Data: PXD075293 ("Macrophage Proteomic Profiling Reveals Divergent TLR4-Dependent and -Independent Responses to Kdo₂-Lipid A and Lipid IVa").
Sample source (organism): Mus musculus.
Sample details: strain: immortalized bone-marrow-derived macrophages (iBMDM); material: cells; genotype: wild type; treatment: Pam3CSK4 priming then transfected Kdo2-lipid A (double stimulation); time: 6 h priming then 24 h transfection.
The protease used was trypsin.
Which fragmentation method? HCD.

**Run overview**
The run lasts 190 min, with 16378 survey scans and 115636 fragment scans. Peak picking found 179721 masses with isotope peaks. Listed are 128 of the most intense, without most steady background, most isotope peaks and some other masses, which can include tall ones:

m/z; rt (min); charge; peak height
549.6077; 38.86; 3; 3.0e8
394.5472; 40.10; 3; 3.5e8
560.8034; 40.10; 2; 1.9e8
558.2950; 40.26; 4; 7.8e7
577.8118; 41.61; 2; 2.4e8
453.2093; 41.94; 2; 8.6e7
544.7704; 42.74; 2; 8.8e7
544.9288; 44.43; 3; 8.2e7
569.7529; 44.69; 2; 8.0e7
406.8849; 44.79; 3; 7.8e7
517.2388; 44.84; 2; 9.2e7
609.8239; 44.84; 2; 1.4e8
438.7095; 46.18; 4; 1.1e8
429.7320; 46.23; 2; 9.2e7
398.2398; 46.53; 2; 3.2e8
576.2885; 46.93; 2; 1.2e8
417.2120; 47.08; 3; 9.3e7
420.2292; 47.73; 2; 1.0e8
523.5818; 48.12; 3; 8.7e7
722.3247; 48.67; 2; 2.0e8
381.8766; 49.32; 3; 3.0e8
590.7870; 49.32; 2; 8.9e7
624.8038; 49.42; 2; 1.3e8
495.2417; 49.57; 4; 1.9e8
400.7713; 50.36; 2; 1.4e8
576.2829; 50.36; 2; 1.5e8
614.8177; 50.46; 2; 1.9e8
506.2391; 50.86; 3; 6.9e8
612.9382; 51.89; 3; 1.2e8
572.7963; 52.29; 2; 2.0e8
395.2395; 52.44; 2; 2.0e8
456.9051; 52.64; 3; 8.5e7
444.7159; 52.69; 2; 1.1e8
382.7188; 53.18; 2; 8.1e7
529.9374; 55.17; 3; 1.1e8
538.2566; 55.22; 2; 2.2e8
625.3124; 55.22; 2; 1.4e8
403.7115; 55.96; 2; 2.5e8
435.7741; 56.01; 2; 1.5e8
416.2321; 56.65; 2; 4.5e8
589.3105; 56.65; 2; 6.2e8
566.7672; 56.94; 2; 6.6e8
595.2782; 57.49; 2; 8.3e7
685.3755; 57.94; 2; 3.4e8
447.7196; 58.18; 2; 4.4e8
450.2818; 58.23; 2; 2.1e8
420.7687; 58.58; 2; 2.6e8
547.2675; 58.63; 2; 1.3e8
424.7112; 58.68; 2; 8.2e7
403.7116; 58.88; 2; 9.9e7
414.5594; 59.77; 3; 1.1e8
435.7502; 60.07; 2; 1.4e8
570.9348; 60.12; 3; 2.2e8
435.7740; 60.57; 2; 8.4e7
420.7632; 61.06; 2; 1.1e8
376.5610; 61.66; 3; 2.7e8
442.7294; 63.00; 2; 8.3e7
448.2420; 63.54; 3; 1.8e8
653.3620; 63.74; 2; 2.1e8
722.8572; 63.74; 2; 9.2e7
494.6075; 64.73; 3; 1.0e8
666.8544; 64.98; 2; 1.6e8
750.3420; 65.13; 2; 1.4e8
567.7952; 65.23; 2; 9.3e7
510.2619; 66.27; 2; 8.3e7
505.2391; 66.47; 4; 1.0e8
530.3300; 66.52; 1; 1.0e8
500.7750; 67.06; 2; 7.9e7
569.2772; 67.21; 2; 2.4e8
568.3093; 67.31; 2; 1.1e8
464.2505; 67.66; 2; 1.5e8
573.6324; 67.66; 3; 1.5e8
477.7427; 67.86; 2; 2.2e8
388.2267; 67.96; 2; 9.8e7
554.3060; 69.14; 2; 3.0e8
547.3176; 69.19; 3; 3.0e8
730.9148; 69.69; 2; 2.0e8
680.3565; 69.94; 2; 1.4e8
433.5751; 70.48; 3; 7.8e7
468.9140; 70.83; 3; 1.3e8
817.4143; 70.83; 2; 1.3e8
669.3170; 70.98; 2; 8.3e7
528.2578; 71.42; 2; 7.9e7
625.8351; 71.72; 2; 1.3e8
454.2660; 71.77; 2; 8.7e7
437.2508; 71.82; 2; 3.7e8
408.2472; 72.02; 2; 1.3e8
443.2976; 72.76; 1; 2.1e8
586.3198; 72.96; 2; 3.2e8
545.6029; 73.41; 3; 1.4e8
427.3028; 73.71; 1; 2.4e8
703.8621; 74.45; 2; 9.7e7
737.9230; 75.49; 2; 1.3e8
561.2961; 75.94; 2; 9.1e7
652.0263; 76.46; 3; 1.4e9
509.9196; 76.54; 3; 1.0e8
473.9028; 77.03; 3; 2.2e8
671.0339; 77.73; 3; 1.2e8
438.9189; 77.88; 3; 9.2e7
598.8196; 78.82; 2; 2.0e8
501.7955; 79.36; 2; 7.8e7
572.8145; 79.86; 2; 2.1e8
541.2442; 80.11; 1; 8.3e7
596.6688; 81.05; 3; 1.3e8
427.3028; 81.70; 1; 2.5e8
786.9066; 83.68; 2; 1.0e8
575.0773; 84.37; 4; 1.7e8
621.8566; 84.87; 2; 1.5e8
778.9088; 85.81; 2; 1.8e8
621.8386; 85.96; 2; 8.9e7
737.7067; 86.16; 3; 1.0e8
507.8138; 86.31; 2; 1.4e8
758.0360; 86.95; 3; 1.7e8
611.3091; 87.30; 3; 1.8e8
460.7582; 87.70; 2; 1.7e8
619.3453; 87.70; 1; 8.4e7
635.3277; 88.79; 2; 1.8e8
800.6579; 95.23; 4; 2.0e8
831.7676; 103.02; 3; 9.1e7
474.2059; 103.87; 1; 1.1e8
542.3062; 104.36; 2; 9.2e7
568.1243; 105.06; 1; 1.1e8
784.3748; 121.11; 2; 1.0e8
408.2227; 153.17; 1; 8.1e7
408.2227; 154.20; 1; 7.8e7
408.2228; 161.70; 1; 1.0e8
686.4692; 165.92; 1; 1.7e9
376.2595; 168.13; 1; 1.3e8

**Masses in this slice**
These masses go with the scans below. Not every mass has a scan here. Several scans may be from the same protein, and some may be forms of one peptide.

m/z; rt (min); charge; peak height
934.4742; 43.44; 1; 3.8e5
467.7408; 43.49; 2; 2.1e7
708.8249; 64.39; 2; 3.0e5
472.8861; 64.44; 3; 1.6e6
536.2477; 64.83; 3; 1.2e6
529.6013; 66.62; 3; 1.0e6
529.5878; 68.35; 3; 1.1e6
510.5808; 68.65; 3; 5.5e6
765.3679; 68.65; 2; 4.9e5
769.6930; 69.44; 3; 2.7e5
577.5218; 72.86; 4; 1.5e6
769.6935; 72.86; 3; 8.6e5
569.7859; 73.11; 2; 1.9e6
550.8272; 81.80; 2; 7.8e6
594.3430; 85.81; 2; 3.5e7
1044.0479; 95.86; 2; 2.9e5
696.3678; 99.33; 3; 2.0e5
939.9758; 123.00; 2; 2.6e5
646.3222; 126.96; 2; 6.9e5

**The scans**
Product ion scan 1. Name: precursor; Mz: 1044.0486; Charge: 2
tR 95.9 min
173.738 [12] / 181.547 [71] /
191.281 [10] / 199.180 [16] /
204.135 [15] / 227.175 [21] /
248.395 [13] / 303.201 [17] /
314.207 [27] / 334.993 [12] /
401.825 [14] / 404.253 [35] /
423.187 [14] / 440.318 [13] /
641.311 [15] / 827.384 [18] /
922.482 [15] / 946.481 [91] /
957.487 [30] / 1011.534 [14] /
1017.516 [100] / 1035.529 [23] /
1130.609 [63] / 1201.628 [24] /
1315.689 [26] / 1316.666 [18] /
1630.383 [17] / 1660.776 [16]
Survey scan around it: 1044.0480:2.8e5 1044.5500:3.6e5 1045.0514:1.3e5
ID: unassigned

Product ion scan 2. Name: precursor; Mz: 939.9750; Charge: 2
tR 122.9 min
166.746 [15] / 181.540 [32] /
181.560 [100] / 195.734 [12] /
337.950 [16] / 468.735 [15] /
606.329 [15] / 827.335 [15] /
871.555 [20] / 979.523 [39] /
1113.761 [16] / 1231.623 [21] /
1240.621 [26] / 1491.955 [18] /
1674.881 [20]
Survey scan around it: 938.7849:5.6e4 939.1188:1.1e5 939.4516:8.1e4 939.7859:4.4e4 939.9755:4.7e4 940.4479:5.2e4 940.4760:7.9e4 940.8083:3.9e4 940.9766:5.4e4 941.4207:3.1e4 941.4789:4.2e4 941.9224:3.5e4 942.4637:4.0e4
ID: YSQFINFPIYVWSSK
Confidence in the match: tentative
Also possible: n/a
Source protein: Endoplasmin (Hsp90b1, P08113), if the peptide is right
Peak labels: y8 (979.523), y10 (1240.621), y5 (606.329)

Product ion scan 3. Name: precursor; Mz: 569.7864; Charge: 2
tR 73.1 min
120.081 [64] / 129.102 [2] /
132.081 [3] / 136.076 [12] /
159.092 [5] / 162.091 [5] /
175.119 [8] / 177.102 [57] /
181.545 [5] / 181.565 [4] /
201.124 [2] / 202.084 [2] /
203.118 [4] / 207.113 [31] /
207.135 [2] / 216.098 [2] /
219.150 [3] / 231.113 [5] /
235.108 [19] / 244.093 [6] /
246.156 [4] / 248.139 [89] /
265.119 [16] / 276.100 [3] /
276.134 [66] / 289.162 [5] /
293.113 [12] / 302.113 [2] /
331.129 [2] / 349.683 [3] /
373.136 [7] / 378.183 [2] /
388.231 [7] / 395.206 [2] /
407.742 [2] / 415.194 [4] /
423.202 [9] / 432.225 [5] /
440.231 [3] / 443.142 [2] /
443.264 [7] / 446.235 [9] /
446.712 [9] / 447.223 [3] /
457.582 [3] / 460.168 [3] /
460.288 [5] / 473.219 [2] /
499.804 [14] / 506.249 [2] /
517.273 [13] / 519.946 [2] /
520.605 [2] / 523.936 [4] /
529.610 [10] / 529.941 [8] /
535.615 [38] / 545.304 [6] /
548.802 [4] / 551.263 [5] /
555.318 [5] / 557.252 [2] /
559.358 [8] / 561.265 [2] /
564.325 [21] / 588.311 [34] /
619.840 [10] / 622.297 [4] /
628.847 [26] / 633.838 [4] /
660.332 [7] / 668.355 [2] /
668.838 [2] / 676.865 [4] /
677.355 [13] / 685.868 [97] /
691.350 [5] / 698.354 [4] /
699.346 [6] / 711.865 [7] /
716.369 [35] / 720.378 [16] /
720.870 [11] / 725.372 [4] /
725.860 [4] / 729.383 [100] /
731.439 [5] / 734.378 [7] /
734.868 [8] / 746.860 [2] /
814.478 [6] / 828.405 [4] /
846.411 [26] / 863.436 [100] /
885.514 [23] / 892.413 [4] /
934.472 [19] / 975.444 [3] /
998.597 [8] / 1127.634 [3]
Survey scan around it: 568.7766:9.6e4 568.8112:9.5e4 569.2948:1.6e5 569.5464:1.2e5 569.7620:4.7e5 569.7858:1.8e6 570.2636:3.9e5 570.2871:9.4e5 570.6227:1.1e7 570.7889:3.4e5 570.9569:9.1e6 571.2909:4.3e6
ID: [+57.0215]-FAFQAEVNR
Confidence in the match: good
Also possible: n/a
Source protein: Endoplasmin (Hsp90b1, P08113)
Peak labels: y7 (863.436), a2 (248.139), b2 (276.134), F immonium (120.081), a1 (177.102), y6 (716.369), y5 (588.311), y7-NH3 (846.411), y8 (934.472), y4 (517.273), b3 (423.202), y1 (175.119), y3 (388.231), y6-NH3 (699.346), y2 (289.162), b4 (551.263), y7++ (432.225), b5 (622.297), y6-H2O (698.354), y6-H2O++ (349.683), a3 (395.206)

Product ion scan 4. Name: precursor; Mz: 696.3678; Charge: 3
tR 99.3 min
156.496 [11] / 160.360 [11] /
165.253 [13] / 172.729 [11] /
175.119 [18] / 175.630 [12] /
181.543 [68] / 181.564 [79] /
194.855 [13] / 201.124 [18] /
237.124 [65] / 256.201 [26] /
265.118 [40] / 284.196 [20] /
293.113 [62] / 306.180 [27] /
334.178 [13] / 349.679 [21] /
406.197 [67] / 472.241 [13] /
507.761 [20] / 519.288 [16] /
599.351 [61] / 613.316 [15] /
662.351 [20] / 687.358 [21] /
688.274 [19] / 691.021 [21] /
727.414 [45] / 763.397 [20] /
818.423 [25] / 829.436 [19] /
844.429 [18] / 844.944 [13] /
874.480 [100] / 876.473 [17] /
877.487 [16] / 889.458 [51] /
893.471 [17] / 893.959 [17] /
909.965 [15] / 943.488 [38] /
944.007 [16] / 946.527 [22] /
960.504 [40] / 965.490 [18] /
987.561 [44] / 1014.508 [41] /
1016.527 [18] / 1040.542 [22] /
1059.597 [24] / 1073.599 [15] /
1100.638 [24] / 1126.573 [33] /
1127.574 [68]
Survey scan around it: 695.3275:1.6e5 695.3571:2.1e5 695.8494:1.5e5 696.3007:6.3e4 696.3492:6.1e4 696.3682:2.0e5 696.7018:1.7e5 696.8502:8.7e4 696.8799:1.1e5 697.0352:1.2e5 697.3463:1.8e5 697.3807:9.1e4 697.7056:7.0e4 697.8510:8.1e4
ID: none found

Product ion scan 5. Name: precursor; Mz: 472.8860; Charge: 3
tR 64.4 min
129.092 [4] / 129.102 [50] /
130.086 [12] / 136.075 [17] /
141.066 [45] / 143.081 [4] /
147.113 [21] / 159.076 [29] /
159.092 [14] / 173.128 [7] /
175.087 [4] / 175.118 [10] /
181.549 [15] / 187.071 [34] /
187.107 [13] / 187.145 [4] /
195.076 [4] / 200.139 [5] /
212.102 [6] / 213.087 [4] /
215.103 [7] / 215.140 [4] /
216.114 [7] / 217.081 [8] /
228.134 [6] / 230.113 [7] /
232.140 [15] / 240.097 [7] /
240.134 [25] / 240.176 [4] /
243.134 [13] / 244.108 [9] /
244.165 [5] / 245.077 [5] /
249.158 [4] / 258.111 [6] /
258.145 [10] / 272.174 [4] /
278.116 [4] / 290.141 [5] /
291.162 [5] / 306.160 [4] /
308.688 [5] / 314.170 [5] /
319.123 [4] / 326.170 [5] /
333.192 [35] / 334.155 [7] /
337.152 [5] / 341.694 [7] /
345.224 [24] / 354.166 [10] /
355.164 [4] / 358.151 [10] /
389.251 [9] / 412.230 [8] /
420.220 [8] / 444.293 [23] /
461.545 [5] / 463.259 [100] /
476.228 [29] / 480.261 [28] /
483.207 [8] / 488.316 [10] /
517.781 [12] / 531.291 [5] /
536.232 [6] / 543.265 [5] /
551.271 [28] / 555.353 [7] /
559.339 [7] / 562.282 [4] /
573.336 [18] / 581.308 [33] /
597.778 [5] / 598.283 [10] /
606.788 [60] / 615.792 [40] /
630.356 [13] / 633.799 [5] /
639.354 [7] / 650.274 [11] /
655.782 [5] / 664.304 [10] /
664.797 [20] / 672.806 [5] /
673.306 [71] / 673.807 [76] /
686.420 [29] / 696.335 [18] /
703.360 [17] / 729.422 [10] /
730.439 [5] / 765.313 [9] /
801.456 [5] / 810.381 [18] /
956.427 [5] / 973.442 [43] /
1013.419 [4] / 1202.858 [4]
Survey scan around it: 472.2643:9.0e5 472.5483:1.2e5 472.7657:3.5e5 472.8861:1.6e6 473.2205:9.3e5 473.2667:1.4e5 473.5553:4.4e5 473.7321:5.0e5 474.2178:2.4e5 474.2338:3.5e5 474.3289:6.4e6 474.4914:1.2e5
ID: ADEKYNDTFWK
Confidence in the match: firm
Also possible: n/a
Source protein: Endoplasmin (Hsp90b1, P08113)
Peak labels: y10++ isotope (673.807), y10++ (673.306), y9-H2O++ (606.788), y1-H2O (129.102), y7 (973.442), y9++ (615.792), y2 (333.192), b2 (187.071), y4 (581.308), a2 (159.076), y3 (480.261), y8++ (551.271), y1 (147.113), y10-NH3++ (664.797), y5 (696.335), y6 (810.381), Y immonium (136.075), W immonium (159.092), y1-NH3 (130.086), y10-H2O++ (664.304), int DEKY (536.232)

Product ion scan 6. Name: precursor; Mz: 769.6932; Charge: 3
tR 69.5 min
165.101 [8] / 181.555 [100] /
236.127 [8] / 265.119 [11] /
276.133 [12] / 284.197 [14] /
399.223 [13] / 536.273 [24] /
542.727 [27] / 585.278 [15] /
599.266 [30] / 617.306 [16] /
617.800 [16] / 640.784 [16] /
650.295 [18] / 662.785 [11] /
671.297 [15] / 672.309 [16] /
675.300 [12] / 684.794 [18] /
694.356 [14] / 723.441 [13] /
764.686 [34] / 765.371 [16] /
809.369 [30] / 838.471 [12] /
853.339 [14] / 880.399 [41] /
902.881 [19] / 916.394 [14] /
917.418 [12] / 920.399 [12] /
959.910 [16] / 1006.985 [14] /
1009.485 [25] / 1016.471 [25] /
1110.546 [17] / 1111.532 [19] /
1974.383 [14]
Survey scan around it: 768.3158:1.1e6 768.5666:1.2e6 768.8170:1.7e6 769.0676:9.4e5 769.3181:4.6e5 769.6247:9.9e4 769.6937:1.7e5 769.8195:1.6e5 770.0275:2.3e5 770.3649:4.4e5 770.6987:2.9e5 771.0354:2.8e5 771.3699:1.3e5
ID: FQSSH[+57.0215]HSTDITSLDQYVER
Confidence in the match: speculative
Also possible: FQSSHH[+57.0215]STDITSLDQYVER (speculative); FQSSHHSTD[+57.0215]ITSLDQYVER (speculative)
Same sequence; the site is what is uncertain.
Source protein: Endoplasmin (Hsp90b1, P08113), if the peptide is right
Peak labels for the leading candidate: y6 (809.369), b10++ (599.266), b9++ (542.727), y8 (1009.485), y17++ (1016.471), b12-NH3++ (684.794), y9 (1110.546), b11-H2O++ (640.784), y5 (694.356), b2 (276.133)

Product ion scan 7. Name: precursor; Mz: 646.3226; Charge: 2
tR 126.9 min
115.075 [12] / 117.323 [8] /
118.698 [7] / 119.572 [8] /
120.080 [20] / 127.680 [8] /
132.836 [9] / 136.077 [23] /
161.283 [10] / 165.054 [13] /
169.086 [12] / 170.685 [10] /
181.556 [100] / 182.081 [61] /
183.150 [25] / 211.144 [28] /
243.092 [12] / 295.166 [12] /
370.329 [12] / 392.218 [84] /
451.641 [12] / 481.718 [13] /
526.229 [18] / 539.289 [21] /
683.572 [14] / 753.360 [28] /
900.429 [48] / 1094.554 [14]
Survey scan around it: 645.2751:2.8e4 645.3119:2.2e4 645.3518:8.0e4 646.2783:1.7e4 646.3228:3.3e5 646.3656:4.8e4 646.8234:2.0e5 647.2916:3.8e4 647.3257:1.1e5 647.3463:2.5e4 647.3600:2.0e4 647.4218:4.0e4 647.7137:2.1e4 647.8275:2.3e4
ID: YSQFINFPIY
Confidence in the match: firm
Also possible: n/a
Source protein: Endoplasmin (Hsp90b1, P08113)
Peak labels: y3 (392.218), y1 (182.081), b7 (900.429), b6 (753.360), int PI (211.144), int PI-CO (183.150), Y immonium (136.077), y4 (539.289), F immonium (120.080), b4 (526.229), y2 (295.166)

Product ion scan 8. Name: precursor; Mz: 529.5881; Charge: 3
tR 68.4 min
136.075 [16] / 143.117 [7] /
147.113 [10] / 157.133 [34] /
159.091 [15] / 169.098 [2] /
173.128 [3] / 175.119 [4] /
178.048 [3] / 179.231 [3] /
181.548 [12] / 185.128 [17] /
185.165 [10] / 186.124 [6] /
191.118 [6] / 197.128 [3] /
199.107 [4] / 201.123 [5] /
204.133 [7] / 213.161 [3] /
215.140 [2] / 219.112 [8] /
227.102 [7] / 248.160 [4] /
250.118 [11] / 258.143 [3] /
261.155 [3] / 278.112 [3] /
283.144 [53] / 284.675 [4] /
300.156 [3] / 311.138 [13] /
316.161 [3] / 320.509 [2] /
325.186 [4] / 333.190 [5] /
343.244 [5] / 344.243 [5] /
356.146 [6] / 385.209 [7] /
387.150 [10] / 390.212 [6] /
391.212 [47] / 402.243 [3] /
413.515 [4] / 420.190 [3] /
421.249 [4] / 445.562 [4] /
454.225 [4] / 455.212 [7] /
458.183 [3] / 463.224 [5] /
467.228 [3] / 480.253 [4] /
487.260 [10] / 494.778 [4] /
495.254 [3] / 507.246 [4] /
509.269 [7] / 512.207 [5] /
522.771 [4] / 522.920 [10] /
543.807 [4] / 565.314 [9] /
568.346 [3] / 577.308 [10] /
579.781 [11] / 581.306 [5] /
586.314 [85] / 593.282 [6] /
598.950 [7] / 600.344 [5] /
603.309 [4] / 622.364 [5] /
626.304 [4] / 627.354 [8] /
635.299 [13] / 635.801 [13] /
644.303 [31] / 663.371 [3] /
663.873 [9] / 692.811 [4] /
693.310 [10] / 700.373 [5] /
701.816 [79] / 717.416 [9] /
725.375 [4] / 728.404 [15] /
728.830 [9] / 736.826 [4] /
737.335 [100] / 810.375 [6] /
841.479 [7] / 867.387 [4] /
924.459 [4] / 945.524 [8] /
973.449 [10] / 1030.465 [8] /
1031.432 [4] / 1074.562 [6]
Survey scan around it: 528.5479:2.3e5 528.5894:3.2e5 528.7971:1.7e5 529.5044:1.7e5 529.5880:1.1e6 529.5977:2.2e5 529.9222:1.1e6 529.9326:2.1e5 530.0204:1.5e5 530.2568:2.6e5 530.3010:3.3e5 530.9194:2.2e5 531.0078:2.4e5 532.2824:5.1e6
Compared with scan 5, this peptide measures about 170.11 Da heavier. Shared peaks include scan 5's y1, y2, y4, y6 and y7.
ID: IADEK[+57.0215]YNDTFWK
Confidence in the match: tentative
Also possible: IADEKYND[+57.0215]TFWK (speculative)
Same sequence; the site is what is uncertain.
Source protein: Endoplasmin (Hsp90b1, P08113), if the peptide is right
Peak labels for the leading candidate: y11++ (737.335), y10++ (701.816), a2 (157.133), y9++ (644.303), b2 (185.128), Y immonium (136.075), W immonium (159.091), y9-H2O++ (635.299), y9-H2O++ isotope (635.801), y8++ (579.781), y7 (973.449), y1 (147.113), y10-NH3++ (693.310), y6 (810.375), y2 (333.190), y4 (581.306), y10-H2O++ (692.811), b3 (300.156), y2-NH3 (316.161)

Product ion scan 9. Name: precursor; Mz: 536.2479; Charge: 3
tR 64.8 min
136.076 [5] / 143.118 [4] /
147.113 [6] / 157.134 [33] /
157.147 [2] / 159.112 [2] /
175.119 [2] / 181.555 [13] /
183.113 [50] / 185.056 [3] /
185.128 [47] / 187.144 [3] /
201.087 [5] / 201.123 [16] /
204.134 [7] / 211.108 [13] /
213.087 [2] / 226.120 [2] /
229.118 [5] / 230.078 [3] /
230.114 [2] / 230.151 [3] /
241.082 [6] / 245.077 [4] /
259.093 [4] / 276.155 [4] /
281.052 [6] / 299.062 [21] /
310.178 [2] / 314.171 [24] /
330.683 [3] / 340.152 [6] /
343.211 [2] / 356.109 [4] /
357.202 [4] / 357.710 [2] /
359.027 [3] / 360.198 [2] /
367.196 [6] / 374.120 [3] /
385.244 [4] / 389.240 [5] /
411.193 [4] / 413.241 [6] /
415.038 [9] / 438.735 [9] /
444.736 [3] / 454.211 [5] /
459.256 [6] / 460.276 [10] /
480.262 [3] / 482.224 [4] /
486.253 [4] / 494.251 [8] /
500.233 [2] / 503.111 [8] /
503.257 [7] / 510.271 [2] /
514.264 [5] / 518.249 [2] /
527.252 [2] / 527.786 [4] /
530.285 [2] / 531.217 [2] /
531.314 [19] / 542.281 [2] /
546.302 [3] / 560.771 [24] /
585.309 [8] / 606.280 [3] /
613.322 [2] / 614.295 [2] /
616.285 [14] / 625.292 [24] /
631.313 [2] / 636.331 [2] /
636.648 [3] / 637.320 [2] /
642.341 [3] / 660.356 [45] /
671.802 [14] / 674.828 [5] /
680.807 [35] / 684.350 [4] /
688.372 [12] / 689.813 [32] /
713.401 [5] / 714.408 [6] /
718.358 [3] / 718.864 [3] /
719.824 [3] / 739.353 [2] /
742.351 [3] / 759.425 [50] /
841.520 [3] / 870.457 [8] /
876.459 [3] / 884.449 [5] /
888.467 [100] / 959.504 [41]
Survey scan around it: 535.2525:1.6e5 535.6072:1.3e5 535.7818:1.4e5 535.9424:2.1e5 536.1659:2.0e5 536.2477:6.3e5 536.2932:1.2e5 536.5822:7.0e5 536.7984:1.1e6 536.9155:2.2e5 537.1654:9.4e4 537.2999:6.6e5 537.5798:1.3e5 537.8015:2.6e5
ID: none found

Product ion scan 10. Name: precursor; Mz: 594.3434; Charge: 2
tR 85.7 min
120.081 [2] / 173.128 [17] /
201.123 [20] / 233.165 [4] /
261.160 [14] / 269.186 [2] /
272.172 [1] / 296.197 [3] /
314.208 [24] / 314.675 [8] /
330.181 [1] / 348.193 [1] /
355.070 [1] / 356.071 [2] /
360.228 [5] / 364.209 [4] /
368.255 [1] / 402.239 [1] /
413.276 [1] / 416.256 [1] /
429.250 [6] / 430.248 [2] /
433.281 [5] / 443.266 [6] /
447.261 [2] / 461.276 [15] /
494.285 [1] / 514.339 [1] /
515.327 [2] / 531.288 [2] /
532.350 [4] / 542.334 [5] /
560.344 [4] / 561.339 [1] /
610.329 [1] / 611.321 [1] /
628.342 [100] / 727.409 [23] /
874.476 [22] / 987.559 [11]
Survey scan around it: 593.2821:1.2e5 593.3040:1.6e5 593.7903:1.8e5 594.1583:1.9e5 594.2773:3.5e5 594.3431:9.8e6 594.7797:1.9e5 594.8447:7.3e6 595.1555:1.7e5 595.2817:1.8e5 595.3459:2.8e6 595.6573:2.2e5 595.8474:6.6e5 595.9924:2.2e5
ID: SILFVPTSAPR
Confidence in the match: firm
Also possible: n/a
Source protein: Endoplasmin (Hsp90b1, P08113)
Peak labels: y6 (628.342), b3 (314.208), y7 (727.409), y8 (874.476), b2 (201.123), a2 (173.128), b4 (461.276), int LF (261.160), y9 (987.559), y6++ (314.675), b4-H2O (443.266), a4 (433.281), int LFV (360.228), b5-H2O (542.334), y7++ (364.209), a5 (532.350), b5 (560.344), int LF-CO (233.165), b3-H2O (296.197), F immonium (120.081), y5 (531.288), y2 (272.172), y9++ (494.285), y6-H2O (610.329), y6-NH3 (611.321)

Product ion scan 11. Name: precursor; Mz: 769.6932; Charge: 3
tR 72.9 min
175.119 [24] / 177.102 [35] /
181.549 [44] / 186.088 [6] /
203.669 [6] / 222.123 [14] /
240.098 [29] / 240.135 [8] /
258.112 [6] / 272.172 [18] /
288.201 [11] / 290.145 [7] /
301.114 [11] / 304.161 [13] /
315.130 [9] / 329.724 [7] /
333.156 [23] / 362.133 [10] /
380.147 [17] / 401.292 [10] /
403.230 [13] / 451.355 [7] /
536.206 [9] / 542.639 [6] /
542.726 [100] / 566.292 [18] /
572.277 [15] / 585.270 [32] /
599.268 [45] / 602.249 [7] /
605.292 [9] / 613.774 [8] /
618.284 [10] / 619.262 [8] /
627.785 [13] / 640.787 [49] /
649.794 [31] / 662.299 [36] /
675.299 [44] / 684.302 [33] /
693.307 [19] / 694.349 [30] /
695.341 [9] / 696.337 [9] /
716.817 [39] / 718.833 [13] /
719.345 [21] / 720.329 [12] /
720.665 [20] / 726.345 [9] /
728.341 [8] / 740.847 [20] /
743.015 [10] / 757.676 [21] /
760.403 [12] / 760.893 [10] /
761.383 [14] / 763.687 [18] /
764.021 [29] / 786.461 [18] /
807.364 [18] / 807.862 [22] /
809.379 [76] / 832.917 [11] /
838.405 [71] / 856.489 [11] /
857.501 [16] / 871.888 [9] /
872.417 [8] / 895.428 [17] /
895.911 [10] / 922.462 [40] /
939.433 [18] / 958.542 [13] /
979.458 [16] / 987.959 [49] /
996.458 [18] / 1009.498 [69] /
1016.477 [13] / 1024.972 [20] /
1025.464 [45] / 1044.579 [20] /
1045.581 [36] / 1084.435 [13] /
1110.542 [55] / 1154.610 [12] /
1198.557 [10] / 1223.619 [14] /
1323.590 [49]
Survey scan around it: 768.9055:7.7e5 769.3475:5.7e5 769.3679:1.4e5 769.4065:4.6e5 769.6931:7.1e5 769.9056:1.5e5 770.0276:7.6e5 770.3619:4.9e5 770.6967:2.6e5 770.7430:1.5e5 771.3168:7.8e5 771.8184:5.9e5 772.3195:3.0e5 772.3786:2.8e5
ID: [+57.0215]-FQSSHHSTDITSLDQYVER
Confidence in the match: fair
Also possible: n/a
Source protein: Endoplasmin (Hsp90b1, P08113), if the peptide is right
Peak labels: b9++ (542.726), y6 (809.379), y8 (1009.498), y9 (1110.542), y17++ (987.959), b11-H2O++ (640.787), b10++ (599.268), y7 (922.462), a1 (177.102), b12-H2O++ (684.302), b11++ (649.794), y5 (694.349), precursor-NH3+++ (764.021), y1 (175.119), b2 (333.156), b14++ isotope (807.862), b13-H2O++ (740.847), b12++ (693.307), precursor-H2O+++ (763.687), y4 (566.292), b14++ (807.364), y10 (1223.619), y3 (403.230), b9 (1084.435), y2 (304.161)

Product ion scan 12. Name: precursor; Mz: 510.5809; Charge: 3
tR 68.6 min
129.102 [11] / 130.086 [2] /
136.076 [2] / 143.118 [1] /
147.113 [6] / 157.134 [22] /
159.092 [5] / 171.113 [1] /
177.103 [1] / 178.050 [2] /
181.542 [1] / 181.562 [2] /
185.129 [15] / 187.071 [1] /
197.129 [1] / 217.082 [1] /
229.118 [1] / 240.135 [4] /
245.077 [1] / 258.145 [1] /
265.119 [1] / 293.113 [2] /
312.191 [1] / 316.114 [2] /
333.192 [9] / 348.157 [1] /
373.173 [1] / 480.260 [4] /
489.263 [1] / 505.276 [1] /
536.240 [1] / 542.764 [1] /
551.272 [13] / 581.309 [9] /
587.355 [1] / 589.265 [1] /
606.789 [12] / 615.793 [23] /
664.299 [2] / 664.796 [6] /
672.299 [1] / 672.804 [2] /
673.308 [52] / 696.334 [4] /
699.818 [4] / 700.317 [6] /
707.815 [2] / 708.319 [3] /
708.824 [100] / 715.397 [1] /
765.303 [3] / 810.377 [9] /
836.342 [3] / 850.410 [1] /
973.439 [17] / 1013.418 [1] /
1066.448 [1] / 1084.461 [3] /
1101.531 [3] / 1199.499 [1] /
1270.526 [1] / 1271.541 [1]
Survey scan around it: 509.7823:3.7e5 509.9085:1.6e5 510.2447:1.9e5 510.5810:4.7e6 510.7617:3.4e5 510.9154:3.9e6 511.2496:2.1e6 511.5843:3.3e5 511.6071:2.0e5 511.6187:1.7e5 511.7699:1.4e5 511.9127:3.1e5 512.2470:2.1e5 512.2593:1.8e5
Compared with scan 5, this peptide measures about 113.08 Da heavier. Recurring here: that scan's y3, y4, y5, y6, y7, y8++, y9++ and y10++.
ID: IADEKYNDTFWK
Confidence in the match: firm
Also possible: n/a
Source protein: Endoplasmin (Hsp90b1, P08113)
Peak labels: y11++ (708.824), y10++ (673.308), y9++ (615.793), a2 (157.134), y7 (973.439), b2 (185.129), y8++ (551.272), y9-H2O++ (606.789), y1-H2O (129.102), y4 (581.309), y2 (333.192), y6 (810.377), y11-NH3++ (700.317), y10-NH3++ (664.796), y1 (147.113), W immonium (159.092), y11-H2O++ (699.818), int EK-H2O (240.135), y3 (480.260), y5 (696.334), y8 (1101.531), y1-NH3 (130.086), y10-H2O++ (664.299), int ADE (316.114), Y immonium (136.076), int DE (245.077), int DEK (373.173), int AD (187.071), y8-NH3++ (542.764), int DT (217.082), int EK (258.145)

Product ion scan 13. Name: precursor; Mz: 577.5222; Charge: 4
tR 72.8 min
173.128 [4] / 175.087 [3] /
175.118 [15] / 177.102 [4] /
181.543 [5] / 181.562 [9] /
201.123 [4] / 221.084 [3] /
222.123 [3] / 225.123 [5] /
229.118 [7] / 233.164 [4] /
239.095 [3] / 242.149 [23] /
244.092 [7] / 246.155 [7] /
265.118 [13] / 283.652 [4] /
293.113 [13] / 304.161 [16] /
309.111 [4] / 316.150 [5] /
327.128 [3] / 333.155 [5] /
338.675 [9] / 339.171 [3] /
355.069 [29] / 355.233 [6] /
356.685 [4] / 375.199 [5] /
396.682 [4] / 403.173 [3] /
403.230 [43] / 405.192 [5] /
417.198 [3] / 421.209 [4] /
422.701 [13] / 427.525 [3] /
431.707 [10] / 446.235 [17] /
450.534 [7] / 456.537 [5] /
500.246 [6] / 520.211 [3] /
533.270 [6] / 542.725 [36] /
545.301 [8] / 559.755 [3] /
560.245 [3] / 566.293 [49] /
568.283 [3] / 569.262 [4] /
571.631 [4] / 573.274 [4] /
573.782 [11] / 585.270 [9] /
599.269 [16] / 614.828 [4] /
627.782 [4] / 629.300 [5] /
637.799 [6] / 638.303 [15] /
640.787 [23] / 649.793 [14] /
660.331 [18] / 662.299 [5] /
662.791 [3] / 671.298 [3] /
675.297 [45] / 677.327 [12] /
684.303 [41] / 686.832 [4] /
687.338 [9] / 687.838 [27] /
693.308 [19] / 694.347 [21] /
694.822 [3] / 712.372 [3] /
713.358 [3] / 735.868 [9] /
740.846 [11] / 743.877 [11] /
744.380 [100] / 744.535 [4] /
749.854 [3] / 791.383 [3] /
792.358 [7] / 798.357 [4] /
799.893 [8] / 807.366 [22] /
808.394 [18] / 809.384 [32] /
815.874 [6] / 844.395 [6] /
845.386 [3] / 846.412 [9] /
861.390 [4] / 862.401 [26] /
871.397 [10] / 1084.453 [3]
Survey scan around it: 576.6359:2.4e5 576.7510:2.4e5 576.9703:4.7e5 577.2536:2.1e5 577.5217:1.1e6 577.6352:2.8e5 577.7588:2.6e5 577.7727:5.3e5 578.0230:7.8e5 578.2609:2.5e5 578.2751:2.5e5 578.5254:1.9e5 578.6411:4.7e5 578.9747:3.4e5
ID: [+57.0215]-FQSSHHSTDITSLDQYVER
Confidence in the match: fair
Also possible: n/a
Source protein: Endoplasmin (Hsp90b1, P08113), if the peptide is right
Peak labels: y4 (566.293), y3 (403.230), b12-H2O++ (684.303), b9++ (542.725), y6 (809.384), b15-H2O++ (862.401), b11-H2O++ (640.787), b14++ (807.366), y5 (694.347), b12++ (693.308), y2 (304.161), b10++ (599.269), y1 (175.118), b11++ (649.793), y5-NH3 (677.327), b13-H2O++ (740.846), b15++ (871.397), y5-H2O++ (338.675), int DQ (244.092), y6-NH3 (792.358), int DI (229.118), b2 (333.155), y6++ (405.192), int SLD (316.150), precursor-NH3++++ (573.274), y6-NH3++ (396.682), int SL-CO (173.128), int SL (201.123), y4++ (283.652), a1 (177.102), b14-H2O++ (798.357), y6-H2O (791.383), b13++ (749.854), b9 (1084.453), y5-NH3++ (339.171), int STDI (417.198)

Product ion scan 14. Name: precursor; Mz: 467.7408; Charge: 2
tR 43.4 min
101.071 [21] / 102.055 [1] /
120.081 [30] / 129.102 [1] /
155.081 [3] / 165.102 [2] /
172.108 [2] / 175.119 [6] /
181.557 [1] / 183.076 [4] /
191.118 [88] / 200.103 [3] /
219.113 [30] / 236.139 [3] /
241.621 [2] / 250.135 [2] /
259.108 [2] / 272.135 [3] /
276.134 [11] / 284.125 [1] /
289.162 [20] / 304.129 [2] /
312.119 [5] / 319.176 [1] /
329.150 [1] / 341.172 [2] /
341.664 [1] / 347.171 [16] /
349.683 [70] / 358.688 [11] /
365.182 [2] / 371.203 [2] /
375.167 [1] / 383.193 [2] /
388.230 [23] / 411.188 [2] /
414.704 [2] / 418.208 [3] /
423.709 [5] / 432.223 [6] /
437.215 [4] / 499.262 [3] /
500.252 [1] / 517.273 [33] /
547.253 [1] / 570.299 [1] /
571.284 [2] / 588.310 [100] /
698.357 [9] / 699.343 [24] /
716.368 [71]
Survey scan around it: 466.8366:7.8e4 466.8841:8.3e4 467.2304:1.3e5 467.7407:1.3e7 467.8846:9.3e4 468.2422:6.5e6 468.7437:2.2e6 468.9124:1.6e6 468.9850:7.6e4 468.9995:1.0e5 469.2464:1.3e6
Against scan 3, this peptide measures about 204.09 Da lighter. The peaks in common include scan 3's y1, y2, y3, y4, y5, y6 and y7++. Shifted by that mass: scan 3's b3 to 219.113 (b2 here), b4 to 347.171 (b3 here), b5 to 418.208 (b4 here).
ID: AFQAEVNR
Confidence in the match: firm
Also possible: n/a
Source protein: Endoplasmin (Hsp90b1, P08113)
Peak labels: y5 (588.310), a2 (191.118), y6 (716.368), y6-H2O++ (349.683), y4 (517.273), b2 (219.113), F immonium (120.081), y6-NH3 (699.343), y3 (388.230), Q immonium (101.071), y2 (289.162), b3 (347.171), y6++ (358.688), int FQ (276.134), y6-H2O (698.357), y1 (175.119), y7++ (432.223), y7-NH3++ (423.709), b4 (418.208), int QA (200.103), y2-NH3 (272.135), y4-H2O (499.262), y5-NH3 (571.284), y3-NH3 (371.203), y4-H2O++ (250.135), int QA-CO (172.108), a3 (319.176), E immonium (102.055), b5 (547.253), y5-H2O (570.299)

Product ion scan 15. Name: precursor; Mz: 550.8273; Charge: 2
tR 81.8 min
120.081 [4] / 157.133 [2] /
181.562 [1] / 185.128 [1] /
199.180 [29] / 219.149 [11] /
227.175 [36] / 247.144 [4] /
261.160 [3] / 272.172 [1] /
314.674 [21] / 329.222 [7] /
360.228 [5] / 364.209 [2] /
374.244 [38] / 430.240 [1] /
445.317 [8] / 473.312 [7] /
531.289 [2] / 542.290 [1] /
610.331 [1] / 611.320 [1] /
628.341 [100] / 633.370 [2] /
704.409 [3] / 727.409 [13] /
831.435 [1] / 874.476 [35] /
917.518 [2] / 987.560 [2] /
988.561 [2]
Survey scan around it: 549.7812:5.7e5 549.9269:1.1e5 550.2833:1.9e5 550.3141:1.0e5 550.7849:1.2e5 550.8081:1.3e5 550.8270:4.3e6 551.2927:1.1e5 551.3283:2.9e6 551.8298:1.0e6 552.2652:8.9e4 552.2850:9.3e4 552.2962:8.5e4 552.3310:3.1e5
Compared with scan 10, this peptide measures about 87.03 Da lighter. Recurring here: that scan's y2, y5, y6, y6++, y7, y7++, y8 and y9. Shifted by that mass: that scan's b3 to 227.175 (b2 here), b4 to 374.244 (b3 here), b5 to 473.312 (b4 here).
ID: ILFVPTSAPR
Confidence in the match: firm
Also possible: n/a
Source protein: Endoplasmin (Hsp90b1, P08113)
Peak labels: y6 (628.341), b3 (374.244), b2 (227.175), y8 (874.476), a2 (199.180), y6++ (314.674), y7 (727.409), int FV-CO (219.149), a4 (445.317), b4 (473.312), int LFV (360.228), int FV (247.144), F immonium (120.081), int LF (261.160), y7++ (364.209), y5 (531.289), y9 isotope (988.561), y9 (987.560), y6-H2O (610.331), y6-NH3 (611.320), y4 (430.240), y2 (272.172)

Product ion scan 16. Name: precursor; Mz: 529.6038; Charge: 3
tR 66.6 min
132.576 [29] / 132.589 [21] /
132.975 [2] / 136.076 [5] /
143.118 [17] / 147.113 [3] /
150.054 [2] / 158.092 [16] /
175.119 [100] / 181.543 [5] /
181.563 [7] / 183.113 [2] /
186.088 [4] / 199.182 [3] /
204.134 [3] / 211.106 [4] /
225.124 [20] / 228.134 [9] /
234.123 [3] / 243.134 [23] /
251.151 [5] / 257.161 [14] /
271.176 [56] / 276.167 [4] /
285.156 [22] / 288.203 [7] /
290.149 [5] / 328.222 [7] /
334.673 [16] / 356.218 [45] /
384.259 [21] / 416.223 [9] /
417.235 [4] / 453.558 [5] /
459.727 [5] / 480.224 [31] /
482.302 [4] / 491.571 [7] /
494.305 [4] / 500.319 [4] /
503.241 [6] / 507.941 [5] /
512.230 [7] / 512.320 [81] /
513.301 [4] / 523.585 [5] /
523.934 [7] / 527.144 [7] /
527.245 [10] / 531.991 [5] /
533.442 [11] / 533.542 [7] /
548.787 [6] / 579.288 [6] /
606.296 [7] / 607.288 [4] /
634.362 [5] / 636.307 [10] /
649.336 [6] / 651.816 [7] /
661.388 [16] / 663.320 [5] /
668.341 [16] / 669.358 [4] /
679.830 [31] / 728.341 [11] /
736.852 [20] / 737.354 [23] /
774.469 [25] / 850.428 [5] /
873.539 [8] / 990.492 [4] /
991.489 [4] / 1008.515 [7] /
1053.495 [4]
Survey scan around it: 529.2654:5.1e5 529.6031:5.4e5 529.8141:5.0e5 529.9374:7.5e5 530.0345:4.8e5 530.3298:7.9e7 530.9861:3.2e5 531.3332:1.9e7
ID: [+57.0215]-NLLHVTDTGVGM[+15.9949]TR
Confidence in the match: tentative
Also possible: NLLH[+57.0215]VTDTGVGM[+15.9949]TR (speculative)
Same sequence; the site is what is uncertain.
Source protein: Endoplasmin (Hsp90b1, P08113), if the peptide is right
Peak labels for the leading candidate: y1 (175.119), y4 (480.224), y7 (737.354), b2 (285.156), y1-NH3 (158.092), a2 (257.161), y6 (636.307), y4-CH4SO (416.223), b9 (1008.515), y12++ (651.816), precursor-NH3+++ (523.934), y5 (579.288), b5 (634.362), y5++ (290.149), b7 (850.428), b9-NH3 (991.489), b9-H2O (990.492), y2 (276.167)

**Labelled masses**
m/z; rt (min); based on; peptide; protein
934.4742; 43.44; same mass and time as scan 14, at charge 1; AFQAEVNR; Hsp90b1
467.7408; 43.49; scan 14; AFQAEVNR; Hsp90b1
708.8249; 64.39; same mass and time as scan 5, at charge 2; ADEKYNDTFWK; Hsp90b1
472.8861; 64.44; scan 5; ADEKYNDTFWK; Hsp90b1
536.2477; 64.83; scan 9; unassigned; -
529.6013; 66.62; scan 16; [+57.0215]-NLLHVTDTGVGM[+15.9949]TR (uncertain); Hsp90b1, if the peptide is right
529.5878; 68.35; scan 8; IADEK[+57.0215]YNDTFWK (uncertain); Hsp90b1, if the peptide is right
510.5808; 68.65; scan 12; IADEKYNDTFWK; Hsp90b1
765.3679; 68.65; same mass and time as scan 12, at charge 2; IADEKYNDTFWK; Hsp90b1
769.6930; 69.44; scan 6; FQSSH[+57.0215]HSTDITSLDQYVER (only a guess); Hsp90b1, if the peptide is right
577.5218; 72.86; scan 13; [+57.0215]-FQSSHHSTDITSLDQYVER (uncertain); Hsp90b1, if the peptide is right
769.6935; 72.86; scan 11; [+57.0215]-FQSSHHSTDITSLDQYVER (uncertain); Hsp90b1, if the peptide is right
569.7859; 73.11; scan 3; [+57.0215]-FAFQAEVNR; Hsp90b1
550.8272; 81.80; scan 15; ILFVPTSAPR; Hsp90b1
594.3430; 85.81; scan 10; SILFVPTSAPR; Hsp90b1
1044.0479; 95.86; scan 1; unassigned; -
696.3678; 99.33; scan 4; unassigned; -
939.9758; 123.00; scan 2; YSQFINFPIYVWSSK (uncertain); Hsp90b1, if the peptide is right
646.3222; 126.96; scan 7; YSQFINFPIY; Hsp90b1

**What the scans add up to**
- Scans 3, 5, 7, 10, 12, 14 and 15: 7 peptides of Endoplasmin (Hsp90b1, P08113). These scans cover residues 76-84, 271-280, 385-395 and 475-486 of its 802 residues. Scans 2, 6, 8, 11, 13 and 16 may belong here too.